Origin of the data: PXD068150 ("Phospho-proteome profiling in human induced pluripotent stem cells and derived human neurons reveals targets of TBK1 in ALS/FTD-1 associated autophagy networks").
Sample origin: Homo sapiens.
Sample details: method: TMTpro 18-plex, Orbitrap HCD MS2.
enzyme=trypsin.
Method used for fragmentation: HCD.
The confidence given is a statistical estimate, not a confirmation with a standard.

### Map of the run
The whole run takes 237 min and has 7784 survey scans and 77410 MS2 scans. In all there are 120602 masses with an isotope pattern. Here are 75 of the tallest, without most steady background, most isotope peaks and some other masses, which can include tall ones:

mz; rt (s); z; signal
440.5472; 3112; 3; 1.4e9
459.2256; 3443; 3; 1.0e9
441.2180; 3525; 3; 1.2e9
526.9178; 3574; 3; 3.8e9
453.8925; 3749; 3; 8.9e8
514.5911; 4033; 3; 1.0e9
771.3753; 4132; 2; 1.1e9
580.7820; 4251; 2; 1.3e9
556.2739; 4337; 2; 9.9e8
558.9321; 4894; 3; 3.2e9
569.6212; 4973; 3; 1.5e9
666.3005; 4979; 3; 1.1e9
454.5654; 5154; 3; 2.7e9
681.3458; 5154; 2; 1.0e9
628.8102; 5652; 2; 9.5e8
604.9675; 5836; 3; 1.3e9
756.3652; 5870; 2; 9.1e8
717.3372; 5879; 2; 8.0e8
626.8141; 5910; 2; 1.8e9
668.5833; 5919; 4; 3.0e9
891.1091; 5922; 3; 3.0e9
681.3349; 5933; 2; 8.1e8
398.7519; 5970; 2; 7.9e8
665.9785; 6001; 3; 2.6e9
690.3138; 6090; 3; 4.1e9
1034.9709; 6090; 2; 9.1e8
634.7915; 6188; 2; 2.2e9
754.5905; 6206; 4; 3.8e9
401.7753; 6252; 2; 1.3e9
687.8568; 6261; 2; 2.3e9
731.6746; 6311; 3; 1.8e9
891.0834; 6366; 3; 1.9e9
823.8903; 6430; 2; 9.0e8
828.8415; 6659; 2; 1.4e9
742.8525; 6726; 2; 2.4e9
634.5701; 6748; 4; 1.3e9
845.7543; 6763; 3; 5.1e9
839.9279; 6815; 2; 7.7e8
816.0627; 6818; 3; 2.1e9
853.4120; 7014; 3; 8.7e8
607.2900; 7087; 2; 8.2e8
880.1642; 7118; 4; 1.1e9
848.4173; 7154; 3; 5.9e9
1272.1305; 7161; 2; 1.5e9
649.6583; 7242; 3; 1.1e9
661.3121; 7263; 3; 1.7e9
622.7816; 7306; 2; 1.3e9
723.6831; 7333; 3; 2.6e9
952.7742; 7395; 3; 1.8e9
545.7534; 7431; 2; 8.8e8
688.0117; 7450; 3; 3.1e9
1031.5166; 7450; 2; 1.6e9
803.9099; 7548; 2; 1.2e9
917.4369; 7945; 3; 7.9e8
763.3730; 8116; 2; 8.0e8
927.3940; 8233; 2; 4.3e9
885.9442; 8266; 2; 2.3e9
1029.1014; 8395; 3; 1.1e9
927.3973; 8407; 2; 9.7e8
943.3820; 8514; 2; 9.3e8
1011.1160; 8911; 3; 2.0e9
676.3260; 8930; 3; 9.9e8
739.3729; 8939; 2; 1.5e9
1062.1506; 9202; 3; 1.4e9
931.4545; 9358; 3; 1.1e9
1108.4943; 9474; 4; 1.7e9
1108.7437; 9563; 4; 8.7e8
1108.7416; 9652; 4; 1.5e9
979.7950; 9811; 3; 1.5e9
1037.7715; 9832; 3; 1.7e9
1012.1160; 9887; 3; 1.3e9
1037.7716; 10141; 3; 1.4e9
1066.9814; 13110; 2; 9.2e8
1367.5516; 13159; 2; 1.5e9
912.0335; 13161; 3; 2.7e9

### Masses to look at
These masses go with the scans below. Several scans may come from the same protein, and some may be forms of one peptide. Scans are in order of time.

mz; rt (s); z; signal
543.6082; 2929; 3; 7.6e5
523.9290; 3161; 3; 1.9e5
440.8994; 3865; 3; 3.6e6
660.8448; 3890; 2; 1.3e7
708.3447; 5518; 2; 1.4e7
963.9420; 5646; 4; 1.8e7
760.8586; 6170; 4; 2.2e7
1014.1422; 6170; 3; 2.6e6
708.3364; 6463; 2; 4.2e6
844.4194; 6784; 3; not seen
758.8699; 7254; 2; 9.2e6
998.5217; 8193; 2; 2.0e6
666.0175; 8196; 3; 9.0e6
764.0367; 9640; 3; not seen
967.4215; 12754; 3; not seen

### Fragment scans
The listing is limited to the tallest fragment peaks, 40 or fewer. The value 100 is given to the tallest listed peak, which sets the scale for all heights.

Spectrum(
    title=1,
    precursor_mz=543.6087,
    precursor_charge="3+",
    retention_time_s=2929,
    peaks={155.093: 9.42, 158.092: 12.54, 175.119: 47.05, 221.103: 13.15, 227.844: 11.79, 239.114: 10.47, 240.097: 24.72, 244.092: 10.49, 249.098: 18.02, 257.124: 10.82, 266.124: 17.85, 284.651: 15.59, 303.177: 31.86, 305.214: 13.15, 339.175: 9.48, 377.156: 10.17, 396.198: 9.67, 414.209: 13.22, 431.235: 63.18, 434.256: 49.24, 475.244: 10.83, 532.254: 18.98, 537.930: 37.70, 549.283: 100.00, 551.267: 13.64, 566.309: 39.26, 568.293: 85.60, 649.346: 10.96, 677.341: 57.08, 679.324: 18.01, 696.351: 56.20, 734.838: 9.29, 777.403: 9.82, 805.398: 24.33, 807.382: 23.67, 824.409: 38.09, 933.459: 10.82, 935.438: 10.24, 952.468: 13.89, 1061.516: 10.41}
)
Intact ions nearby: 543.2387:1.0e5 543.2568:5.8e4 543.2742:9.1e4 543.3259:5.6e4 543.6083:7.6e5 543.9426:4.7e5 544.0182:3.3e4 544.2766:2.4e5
Peaks accounted for:
175.119: y1 +R
303.177: y2 +Q
431.235: y3 +Q
568.293: y4 +H
284.651: y4^2
696.351: y5 +Q
824.409: y6 +Q
952.468: y7 +Q
434.256: b1 +(tmtpro)-E
549.283: b2 +D
677.341: b3 +Q
805.398: b4 +Q
933.459: b5 +Q
1061.516: b6 +Q
158.092: y1-NH3
414.209: y3-NH3
551.267: y4-NH3
679.324: y5-NH3
807.382: y6-NH3
935.438: y7-NH3
532.254: y8-NH3^2
649.346: a3
777.403: a4
537.930: prec-NH3^3
244.092: int. DQ
257.124: int. QQ
266.124: int. QH
305.214: whole tag
ID: (tmtpro)-EDQQQQHQQR
Conf.: 0.99
From: Double-strand-break repair protein rad21 homolog (RAD21, O60216)

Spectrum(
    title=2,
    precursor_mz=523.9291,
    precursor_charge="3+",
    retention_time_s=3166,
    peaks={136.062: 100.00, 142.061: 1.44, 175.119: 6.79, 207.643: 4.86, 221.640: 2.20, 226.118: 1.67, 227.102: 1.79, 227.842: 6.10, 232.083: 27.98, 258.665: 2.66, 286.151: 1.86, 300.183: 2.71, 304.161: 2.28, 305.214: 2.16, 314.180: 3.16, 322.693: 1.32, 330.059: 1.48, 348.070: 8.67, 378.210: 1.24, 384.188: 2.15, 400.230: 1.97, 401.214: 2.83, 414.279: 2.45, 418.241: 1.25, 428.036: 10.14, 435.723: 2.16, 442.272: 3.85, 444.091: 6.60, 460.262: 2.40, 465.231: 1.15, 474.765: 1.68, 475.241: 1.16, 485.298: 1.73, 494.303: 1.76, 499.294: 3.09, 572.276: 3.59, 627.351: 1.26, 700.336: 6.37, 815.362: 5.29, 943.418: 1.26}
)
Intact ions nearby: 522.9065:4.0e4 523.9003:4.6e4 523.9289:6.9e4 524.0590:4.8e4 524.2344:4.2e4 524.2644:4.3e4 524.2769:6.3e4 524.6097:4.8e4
Peaks accounted for:
175.119: y1 +R
304.161: y2 +E
401.214: y3 +P
572.276: y5 +GN
700.336: y7 +GA
815.362: y8 +D
943.418: y9 +Q
442.272: b1 +(tmtpro)-H
221.640: b1^2
499.294: b2 +G
627.351: b3 +Q
314.180: b3^2
378.210: b4^2 +Q
435.723: b5^2 +D
286.151: y2-H2O
384.188: y3-NH3
414.279: a1
305.214: whole tag
ID: (tmtpro)-HGQQDGAGNPER
Conf.: 0.99
From: Probable E3 ubiquitin-protein ligase TRIML2 (TRIML2, Q8N7C3)

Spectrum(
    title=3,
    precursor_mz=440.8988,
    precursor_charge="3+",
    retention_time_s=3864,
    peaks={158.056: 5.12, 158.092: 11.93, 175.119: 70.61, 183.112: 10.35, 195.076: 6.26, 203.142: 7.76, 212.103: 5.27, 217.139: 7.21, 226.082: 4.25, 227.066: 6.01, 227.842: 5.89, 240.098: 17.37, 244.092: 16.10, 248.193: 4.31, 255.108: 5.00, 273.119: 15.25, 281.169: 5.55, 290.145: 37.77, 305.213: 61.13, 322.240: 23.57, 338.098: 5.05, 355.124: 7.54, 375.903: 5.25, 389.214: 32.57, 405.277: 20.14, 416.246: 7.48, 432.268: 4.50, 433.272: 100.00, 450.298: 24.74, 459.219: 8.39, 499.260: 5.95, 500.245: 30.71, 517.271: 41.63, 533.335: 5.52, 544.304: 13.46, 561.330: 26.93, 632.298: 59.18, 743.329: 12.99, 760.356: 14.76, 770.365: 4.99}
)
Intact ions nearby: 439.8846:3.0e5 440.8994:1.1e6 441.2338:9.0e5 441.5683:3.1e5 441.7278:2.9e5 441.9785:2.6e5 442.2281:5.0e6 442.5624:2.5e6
Peaks accounted for:
175.119: y1 +R
290.145: y2 +D
389.214: y3 +V
517.271: y4 +Q
632.298: y5 +D
760.356: y6 +Q
433.272: b1 +(tmtpro)-Q
561.330: b2 +Q
158.092: y1-NH3
273.119: y2-NH3
499.260: y4-H2O
500.245: y4-NH3
743.329: y6-NH3
544.304: b2-NH3
405.277: a1
533.335: a2
244.092: int. QD
305.213: whole tag
ID: (tmtpro)-QQQDQVDR
Conf.: 0.99
From: Non-POU domain-containing octamer-binding protein (NONO, Q15233)

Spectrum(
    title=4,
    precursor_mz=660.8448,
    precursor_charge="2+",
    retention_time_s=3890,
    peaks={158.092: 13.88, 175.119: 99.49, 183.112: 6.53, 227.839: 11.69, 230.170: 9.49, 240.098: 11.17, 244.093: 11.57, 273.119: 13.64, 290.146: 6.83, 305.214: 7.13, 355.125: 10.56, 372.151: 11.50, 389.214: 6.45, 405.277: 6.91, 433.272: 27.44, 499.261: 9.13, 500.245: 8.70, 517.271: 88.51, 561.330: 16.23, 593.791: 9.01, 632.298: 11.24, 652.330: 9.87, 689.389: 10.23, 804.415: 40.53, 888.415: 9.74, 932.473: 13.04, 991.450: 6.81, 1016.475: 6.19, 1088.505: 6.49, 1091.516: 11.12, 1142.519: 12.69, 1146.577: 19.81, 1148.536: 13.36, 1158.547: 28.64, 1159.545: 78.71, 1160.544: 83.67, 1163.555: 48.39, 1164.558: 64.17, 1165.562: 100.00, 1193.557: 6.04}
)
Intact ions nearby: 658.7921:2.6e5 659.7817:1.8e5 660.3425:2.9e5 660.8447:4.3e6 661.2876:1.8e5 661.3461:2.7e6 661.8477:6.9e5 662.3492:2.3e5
The same neutral mass as scan 3, at another charge and at about the same time. The peaks in common include scan 3's b1, b2, y1, y2, y3, y4 and y5.
Peaks accounted for:
175.119: y1 +R
290.146: y2 +D
389.214: y3 +V
517.271: y4 +Q
632.298: y5 +D
888.415: y7 +QQ
433.272: b1 +(tmtpro)-Q
561.330: b2 +Q
689.389: b3 +Q
804.415: b4 +D
932.473: b5 +Q
1146.577: b7 +VD
158.092: y1-NH3
273.119: y2-NH3
499.261: y4-H2O
500.245: y4-NH3
405.277: a1
652.330: prec-NH3^2
244.093: int. QD
372.151: int. QQD
305.214: whole tag
ID: (tmtpro)-QQQDQVDR
Conf.: 0.99
From: Non-POU domain-containing octamer-binding protein (NONO, Q15233)

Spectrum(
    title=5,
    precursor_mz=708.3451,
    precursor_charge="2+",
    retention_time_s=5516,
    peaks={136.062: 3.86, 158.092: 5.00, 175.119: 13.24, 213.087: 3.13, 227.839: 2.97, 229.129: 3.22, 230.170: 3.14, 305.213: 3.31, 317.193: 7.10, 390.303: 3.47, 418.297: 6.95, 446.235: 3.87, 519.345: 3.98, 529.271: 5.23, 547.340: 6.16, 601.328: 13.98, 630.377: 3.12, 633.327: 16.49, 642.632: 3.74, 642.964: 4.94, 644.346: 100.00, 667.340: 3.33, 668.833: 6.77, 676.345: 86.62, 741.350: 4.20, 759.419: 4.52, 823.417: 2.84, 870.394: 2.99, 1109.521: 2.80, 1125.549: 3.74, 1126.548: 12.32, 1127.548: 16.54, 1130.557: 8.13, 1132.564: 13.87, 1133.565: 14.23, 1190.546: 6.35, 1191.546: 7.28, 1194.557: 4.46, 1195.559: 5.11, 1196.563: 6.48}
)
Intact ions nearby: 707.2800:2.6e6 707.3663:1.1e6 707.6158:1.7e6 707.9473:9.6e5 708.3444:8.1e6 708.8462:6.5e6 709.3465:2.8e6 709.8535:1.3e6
Peaks accounted for:
175.119: y1 +R
317.193: y3 +AA
446.235: y4 +E
418.297: b1 +(tmtpro)-L
547.340: b2 +E
823.417: b4 +M(ox)E
158.092: y1-NH3
229.129: y2-NH3
529.271: y5-CH4SO
630.377: b3-CH4SO
759.419: b4-CH4SO
390.303: a1
519.345: a2
676.345: prec-CH4SO^2
305.213: whole tag
ID: (tmtpro)-LEM(ox)EM(ox)EAAR
Conf.: 0.90
From: Non-POU domain-containing octamer-binding protein (NONO, Q15233)

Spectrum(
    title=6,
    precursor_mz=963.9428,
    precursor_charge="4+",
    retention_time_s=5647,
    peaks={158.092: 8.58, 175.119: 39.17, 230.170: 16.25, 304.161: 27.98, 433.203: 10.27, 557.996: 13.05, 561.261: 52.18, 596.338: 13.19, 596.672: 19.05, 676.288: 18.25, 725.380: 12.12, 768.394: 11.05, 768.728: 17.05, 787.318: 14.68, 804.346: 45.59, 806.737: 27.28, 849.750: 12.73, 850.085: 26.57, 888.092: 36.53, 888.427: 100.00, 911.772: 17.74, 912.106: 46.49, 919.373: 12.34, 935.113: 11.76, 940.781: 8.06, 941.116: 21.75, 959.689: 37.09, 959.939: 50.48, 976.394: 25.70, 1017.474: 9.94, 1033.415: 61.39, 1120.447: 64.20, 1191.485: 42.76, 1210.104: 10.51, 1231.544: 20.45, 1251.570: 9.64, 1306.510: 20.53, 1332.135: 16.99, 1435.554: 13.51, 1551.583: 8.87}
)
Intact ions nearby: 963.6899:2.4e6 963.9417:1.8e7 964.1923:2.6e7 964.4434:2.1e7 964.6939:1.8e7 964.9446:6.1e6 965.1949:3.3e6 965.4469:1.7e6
Peaks accounted for:
175.119: y1 +R
304.161: y2 +E
433.203: y3 +E
561.261: y4 +Q
676.288: y5 +D
804.346: y6 +Q
919.373: y7 +D
976.394: y8 +G
1033.415: y9 +G
1120.447: y10 +S
1191.485: y11 +A
1306.510: y12 +D
1435.554: y13 +E
557.996: b6^3
596.338: b7^3 +D
725.380: b10^3 +EEE
768.394: b11^3 +E
806.737: b12^3 +D
849.750: b13^3 +E
888.092: b14^3 +D
911.772: b15^3 +A
940.781: b16^3 +S
158.092: y1-NH3
787.318: y6-NH3
959.689: prec-NH3^4
596.672: b7^3 13C
768.728: b11^3 13C
850.085: b13^3 13C
888.427: b14^3 13C
912.106: b15^3 13C
941.116: b16^3 13C
959.939: prec-NH3^4 13C
ID: (tmtpro)-EK(tmtpro)EK(tmtpro)EDDEEEEDEDASGGDQDQEER
Conf.: 0.99
From: Double-strand-break repair protein rad21 homolog (RAD21, O60216)

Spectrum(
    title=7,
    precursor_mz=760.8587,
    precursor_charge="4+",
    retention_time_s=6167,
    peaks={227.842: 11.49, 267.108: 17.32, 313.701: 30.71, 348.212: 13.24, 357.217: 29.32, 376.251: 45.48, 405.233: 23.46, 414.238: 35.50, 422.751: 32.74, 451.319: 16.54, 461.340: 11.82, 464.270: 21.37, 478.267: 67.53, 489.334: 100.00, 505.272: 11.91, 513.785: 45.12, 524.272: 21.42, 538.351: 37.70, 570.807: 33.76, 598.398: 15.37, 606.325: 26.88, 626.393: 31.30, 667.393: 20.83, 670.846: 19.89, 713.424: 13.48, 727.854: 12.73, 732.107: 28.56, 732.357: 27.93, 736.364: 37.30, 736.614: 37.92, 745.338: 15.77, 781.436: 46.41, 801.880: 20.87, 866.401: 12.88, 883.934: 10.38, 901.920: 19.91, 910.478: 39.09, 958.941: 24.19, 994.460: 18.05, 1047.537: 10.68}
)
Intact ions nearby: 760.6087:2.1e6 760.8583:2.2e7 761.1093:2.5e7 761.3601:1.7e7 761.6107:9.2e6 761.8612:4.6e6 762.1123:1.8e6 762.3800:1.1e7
Peaks accounted for:
451.319: y1 +K(tmtpro)
538.351: y2 +S
667.393: y3 +E
781.436: y4 +N
910.478: y5 +E
1047.537: y6 +H
524.272: y6^2
376.251: b1 +(tmtpro)-A
489.334: b2 +L
626.393: b3 +H
313.701: b3^2
713.424: b4 +S
357.217: b4^2
414.238: b5^2 +N
478.267: b6^2 +Q
513.785: b7^2 +A
570.807: b8^2 +N
606.325: b9^2 +A
670.846: b10^2 +E
745.338: y10-H3PO4^2
801.880: y11-H3PO4^2
901.920: y13-H3PO4^2
958.941: y14-H3PO4^2
994.460: y15-H3PO4^2
348.212: b4-H2O^2
405.233: b5-H2O^2
505.272: b7-NH3^2
866.401: b13-H2O^2
883.934: b14-H3PO4^2
461.340: a2
598.398: a3
736.364: prec-H3PO4^4
267.108: int. EH
736.614: prec-H3PO4^4 13C
ID: (tmtpro)-ALHSNQANAELT(ph)DDEHENESK(tmtpro)
Conf.: 0.99
From: Centrosomal protein of 162 kDa (CEP162, Q5TB80)

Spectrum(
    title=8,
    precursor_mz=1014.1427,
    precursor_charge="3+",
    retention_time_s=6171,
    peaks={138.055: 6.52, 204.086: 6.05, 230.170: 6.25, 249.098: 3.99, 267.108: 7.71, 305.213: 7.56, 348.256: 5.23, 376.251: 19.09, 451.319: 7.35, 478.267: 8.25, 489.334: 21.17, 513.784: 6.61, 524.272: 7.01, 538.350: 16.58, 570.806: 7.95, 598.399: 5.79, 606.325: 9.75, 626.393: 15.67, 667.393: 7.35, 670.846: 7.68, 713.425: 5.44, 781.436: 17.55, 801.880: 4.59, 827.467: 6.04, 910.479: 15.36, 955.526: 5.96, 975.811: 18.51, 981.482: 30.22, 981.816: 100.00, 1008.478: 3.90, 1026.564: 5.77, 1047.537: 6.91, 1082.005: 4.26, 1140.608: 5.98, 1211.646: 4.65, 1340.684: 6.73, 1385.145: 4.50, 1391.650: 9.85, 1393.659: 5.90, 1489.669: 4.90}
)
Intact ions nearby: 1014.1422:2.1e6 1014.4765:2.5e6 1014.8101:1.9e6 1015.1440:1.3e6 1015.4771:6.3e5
The same neutral mass as scan 7, in a different charge state and at about the same time. Recurring here: that scan's b10^2, y1, y2, y3, y4, y5, y6 and y6^2.
Peaks accounted for:
451.319: y1 +K(tmtpro)
538.350: y2 +S
667.393: y3 +E
781.436: y4 +N
910.479: y5 +E
1047.537: y6 +H
524.272: y6^2
376.251: b1 +(tmtpro)-A
489.334: b2 +L
626.393: b3 +H
713.425: b4 +S
827.467: b5 +N
955.526: b6 +Q
478.267: b6^2
1026.564: b7 +A
513.784: b7^2
1140.608: b8 +N
570.806: b8^2
1211.646: b9 +A
606.325: b9^2
1340.684: b10 +E
670.846: b10^2
1489.669: y10-H3PO4
801.880: y11-H3PO4^2
348.256: a1
598.399: a3
981.482: prec-H3PO4^3
249.098: int. EH-H2O
267.108: int. EH
305.213: whole tag
981.816: prec-H3PO4^3 13C
ID: (tmtpro)-ALHSNQANAELT(ph)DDEHENESK(tmtpro)
Conf.: 0.99
From: Centrosomal protein of 162 kDa (CEP162, Q5TB80)

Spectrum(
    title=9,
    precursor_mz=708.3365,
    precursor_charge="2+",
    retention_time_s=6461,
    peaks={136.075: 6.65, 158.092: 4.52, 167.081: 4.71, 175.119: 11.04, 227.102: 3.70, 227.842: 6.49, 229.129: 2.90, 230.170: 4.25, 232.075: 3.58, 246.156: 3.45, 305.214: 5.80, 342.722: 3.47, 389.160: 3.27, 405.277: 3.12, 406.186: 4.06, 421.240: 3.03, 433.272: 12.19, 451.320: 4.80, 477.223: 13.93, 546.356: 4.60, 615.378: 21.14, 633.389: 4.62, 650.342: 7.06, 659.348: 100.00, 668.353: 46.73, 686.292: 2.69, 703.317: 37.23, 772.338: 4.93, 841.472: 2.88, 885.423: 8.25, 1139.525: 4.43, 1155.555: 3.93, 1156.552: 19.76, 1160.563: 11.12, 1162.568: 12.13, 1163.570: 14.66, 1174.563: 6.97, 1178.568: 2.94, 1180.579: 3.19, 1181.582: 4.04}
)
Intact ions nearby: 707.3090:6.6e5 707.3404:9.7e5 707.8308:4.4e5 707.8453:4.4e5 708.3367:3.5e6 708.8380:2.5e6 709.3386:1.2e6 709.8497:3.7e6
Peaks accounted for:
175.119: y1 +R
246.156: y2 +A
406.186: y3 +C(cam)
477.223: y4 +A
703.317: y6 +PE
433.272: b1 +(tmtpro)-Q
546.356: b2 +L
158.092: y1-NH3
229.129: y2-NH3
389.160: y3-NH3
686.292: y6-NH3
772.338: y7-H3PO4
885.423: y8-H3PO4
615.378: b3-H3PO4
841.472: b5-H3PO4
405.277: a1
659.348: prec-H3PO4^2
227.102: int. PE
232.075: int. AC(cam)
305.214: whole tag
ID: (tmtpro)-QLS(ph)PEAC(cam)AR
Conf.: 0.99
From: F-box/LRR-repeat protein 19 (FBXL19, Q6PCT2)

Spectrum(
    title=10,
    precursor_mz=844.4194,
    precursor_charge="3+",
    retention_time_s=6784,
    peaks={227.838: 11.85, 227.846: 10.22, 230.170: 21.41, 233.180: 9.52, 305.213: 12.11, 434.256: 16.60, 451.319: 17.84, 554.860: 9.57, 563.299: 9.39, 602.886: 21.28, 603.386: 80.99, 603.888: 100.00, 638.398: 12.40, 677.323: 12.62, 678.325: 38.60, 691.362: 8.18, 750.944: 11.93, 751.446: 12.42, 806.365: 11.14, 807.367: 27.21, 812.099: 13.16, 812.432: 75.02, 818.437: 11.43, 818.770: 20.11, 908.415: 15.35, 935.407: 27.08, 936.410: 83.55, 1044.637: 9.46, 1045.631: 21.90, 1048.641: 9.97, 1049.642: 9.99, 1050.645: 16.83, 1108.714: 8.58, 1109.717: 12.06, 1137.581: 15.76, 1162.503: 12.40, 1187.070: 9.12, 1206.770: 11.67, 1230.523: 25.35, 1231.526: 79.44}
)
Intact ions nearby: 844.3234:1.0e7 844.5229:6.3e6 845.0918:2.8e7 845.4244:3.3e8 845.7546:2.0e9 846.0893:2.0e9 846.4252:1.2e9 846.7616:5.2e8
Peaks accounted for: -
ID: not identified

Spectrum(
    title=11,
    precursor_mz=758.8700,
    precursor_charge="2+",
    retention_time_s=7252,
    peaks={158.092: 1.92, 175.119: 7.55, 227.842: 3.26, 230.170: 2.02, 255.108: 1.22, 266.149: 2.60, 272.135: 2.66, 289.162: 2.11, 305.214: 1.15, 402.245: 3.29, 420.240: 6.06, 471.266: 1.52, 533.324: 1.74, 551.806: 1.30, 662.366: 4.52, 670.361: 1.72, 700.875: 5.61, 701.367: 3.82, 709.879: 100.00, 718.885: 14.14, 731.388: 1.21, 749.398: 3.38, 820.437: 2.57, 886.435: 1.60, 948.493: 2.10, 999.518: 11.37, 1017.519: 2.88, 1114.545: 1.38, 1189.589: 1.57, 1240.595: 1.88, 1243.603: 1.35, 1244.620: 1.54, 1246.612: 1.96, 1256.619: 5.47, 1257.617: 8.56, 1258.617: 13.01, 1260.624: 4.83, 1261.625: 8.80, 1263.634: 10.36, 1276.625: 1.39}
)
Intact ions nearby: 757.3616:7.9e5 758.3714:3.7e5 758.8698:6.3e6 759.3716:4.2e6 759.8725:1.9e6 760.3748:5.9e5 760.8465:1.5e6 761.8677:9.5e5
Peaks accounted for:
175.119: y1 +R
289.162: y2 +N
402.245: y3 +L
420.240: b1 +(tmtpro)-D
533.324: b2 +L
662.366: b3 +E
749.398: b4 +S
820.437: b5 +A
948.493: b6 +Q
158.092: y1-NH3
272.135: y2-NH3
471.266: y4-H3PO4
670.361: y6-H3PO4
886.435: y8-H3PO4
999.518: y9-H3PO4
731.388: b4-H2O
1017.519: b7-H3PO4
709.879: prec-H3PO4^2
305.214: whole tag
ID: (tmtpro)-DLESAQS(ph)LNR
Conf.: 0.99
From: Protein jagged-1 (JAG1, P78504)

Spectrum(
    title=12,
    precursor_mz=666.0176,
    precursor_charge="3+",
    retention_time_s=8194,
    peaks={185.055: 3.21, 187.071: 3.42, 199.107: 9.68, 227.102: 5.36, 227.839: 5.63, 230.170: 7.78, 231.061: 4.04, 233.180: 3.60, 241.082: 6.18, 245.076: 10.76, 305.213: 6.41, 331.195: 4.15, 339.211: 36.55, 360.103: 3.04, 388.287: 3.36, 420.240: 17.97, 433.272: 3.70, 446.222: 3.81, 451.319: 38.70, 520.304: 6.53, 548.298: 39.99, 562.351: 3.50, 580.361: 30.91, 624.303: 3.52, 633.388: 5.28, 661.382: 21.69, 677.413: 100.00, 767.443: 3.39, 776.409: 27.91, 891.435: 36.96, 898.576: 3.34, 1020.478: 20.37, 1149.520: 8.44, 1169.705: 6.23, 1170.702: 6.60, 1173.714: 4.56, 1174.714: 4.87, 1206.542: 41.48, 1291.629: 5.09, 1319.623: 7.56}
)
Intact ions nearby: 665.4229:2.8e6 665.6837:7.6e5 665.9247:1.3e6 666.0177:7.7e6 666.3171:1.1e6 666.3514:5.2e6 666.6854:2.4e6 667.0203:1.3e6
Peaks accounted for:
451.319: y1 +K(tmtpro)
580.361: y2 +E
677.413: y3 +P
339.211: y3^2
420.240: b1 +(tmtpro)-D
548.298: b2 +Q
661.382: b3 +L
776.409: b4 +D
891.435: b5 +D
1020.478: b6 +E
1149.520: b7 +E
1206.542: b8 +G
1319.623: b9 +L
562.351: y2-H2O
520.304: a2
633.388: a3
1291.629: a9
187.071: int. EG
199.107: int. PE-CO
227.102: int. PE
231.061: int. DD
245.076: int. DE
360.103: int. DDE
305.213: whole tag
ID: (tmtpro)-DQLDDEEGLPEK(tmtpro)
Conf.: 0.99
From: Non-POU domain-containing octamer-binding protein (NONO, Q15233)

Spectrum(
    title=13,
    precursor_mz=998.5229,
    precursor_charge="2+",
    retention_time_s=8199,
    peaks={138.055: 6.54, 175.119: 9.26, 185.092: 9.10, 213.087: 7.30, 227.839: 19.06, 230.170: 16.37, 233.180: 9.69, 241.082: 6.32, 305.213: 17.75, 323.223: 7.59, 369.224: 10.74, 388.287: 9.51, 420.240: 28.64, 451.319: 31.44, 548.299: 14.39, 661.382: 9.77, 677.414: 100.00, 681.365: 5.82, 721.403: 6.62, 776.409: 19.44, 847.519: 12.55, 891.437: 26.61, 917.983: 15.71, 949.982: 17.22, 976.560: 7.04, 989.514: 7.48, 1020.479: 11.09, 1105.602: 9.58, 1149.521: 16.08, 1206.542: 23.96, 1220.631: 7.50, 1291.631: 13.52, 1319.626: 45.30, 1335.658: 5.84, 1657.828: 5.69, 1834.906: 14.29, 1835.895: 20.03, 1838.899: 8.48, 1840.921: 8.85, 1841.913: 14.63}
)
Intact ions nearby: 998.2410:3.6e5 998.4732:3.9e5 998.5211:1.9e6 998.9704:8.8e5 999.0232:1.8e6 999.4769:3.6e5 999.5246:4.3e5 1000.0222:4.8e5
The same neutral mass as scan 12, in a different charge state and at about the same time. Recurring here: that scan's b4, b5, b6, b7, b8, b9, y1 and y3.
Peaks accounted for:
451.319: y1 +K(tmtpro)
677.414: y3 +PE
847.519: y5 +GL
976.560: y6 +E
1105.602: y7 +E
1220.631: y8 +D
1335.658: y9 +D
420.240: b1 +(tmtpro)-D
548.299: b2 +Q
661.382: b3 +L
776.409: b4 +D
891.437: b5 +D
1020.479: b6 +E
1149.521: b7 +E
1206.542: b8 +G
1319.626: b9 +L
1291.631: a9
989.514: prec-H2O^2
305.213: whole tag
ID: (tmtpro)-DQLDDEEGLPEK(tmtpro)
Conf.: 0.99
From: Non-POU domain-containing octamer-binding protein (NONO, Q15233)

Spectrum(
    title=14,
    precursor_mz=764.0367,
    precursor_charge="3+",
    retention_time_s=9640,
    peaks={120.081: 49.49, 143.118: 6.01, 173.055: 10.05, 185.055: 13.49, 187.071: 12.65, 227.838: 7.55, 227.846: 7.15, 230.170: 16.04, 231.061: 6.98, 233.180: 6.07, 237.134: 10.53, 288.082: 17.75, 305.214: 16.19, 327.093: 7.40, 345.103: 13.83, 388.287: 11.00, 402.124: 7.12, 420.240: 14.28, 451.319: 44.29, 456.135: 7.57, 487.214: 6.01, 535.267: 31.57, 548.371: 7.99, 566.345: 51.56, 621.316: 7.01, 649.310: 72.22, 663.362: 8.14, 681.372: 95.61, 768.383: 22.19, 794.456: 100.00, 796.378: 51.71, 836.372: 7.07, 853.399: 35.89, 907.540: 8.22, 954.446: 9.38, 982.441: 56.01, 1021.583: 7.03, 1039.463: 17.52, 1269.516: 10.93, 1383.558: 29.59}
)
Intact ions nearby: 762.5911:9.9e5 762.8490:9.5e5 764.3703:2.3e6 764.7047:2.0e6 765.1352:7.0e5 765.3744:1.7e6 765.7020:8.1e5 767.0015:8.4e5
Peaks accounted for:
451.319: y1 +K(tmtpro)
566.345: y2 +D
681.372: y3 +D
794.456: y4 +L
907.540: y5 +I
1021.583: y7 +GG
420.240: b1 +(tmtpro)-D
535.267: b2 +D
649.310: b3 +N
796.378: b4 +F
853.399: b5 +G
982.441: b6 +E
1039.463: b7 +G
1269.516: b9 +N(deam)D
1383.558: b11 +GG
663.362: y3-H2O
836.372: b5-NH3
621.316: a3
768.383: a4
954.446: a6
173.055: int. GN(deam)
187.071: int. GE
231.061: int. N(deam)D
288.082: int. GN(deam)D
345.103: int. GN(deam)DG
120.081: imm F
305.214: whole tag
ID: (tmtpro)-DDNFGEGN(deam)DGGILDDK(tmtpro)
Conf.: 0.95
From: Double-strand-break repair protein rad21 homolog (RAD21, O60216)

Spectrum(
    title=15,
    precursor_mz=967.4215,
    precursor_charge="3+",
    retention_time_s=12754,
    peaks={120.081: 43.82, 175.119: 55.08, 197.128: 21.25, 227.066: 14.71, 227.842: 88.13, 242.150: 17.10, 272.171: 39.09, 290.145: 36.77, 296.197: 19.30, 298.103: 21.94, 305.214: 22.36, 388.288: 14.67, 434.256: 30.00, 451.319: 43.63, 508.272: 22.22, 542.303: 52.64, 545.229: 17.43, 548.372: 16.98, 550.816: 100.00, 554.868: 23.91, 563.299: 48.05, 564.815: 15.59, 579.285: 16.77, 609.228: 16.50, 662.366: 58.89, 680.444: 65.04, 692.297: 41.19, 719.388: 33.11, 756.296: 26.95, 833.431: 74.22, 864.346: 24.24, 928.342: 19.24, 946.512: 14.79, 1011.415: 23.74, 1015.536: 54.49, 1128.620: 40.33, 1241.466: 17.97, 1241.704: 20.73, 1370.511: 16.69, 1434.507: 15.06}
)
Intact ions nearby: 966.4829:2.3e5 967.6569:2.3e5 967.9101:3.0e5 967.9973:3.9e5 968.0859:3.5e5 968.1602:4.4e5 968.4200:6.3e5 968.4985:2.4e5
Peaks accounted for:
175.119: y1 +R
290.145: y2 +D
609.228: y5 +GM(ox)D
756.296: y6 +F
928.342: y8 +GD
434.256: b1 +(tmtpro)-E
563.299: b2 +E
662.366: b3 +V
719.388: b4 +G
833.431: b5 +N
946.512: b6 +I
545.229: y5-CH4SO
692.297: y6-CH4SO
864.346: y8-CH4SO
1011.415: y9-CH4SO
1015.536: b7-H3PO4
1128.620: b8-H3PO4
1241.704: b9-H3PO4
242.150: int. LQ
120.081: imm F
305.214: whole tag
ID: (tmtpro)-EEVGNIS(ph)ILQENDFGDFGM(ox)DDR
Conf.: 0.99
From: Double-strand-break repair protein rad21 homolog (RAD21, O60216)

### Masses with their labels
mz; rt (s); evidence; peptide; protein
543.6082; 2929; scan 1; (tmtpro)-EDQQQQHQQR; RAD21
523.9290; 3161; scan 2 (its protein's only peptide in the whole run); (tmtpro)-HGQQDGAGNPER; TRIML2 (rests on one peptide)
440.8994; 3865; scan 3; (tmtpro)-QQQDQVDR; NONO
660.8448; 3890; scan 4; (tmtpro)-QQQDQVDR; NONO
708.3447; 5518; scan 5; (tmtpro)-LEM(ox)EM(ox)EAAR; NONO
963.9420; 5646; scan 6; (tmtpro)-EK(tmtpro)EK(tmtpro)EDDEEEEDEDASGGDQDQEER; RAD21
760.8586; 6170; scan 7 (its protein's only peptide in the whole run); (tmtpro)-ALHSNQANAELT(ph)DDEHENESK(tmtpro); CEP162 (rests on one peptide)
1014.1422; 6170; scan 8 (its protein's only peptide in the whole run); (tmtpro)-ALHSNQANAELT(ph)DDEHENESK(tmtpro); CEP162 (rests on one peptide)
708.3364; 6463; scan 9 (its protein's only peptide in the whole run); (tmtpro)-QLS(ph)PEAC(cam)AR; FBXL19 (rests on one peptide)
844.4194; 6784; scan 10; unlabelled; -
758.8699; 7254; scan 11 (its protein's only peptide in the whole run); (tmtpro)-DLESAQS(ph)LNR; JAG1 (rests on one peptide)
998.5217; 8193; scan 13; (tmtpro)-DQLDDEEGLPEK(tmtpro); NONO
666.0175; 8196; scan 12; (tmtpro)-DQLDDEEGLPEK(tmtpro); NONO
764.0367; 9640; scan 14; (tmtpro)-DDNFGEGN(deam)DGGILDDK(tmtpro); RAD21
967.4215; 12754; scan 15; (tmtpro)-EEVGNIS(ph)ILQENDFGDFGM(ox)DDR; RAD21

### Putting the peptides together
- Scans 1, 6, 14 and 15: 4 peptides of Double-strand-break repair protein rad21 homolog (RAD21, O60216). These scans cover residues 147-168, 217-232, 428-437 and 530-554 of its 631 residues.
- Scans 3, 4, 5, 12 and 13: 3 peptides of Non-POU domain-containing octamer-binding protein (NONO, Q15233). These scans cover residues 228-239, 280-287 and 296-304 of its 471 residues.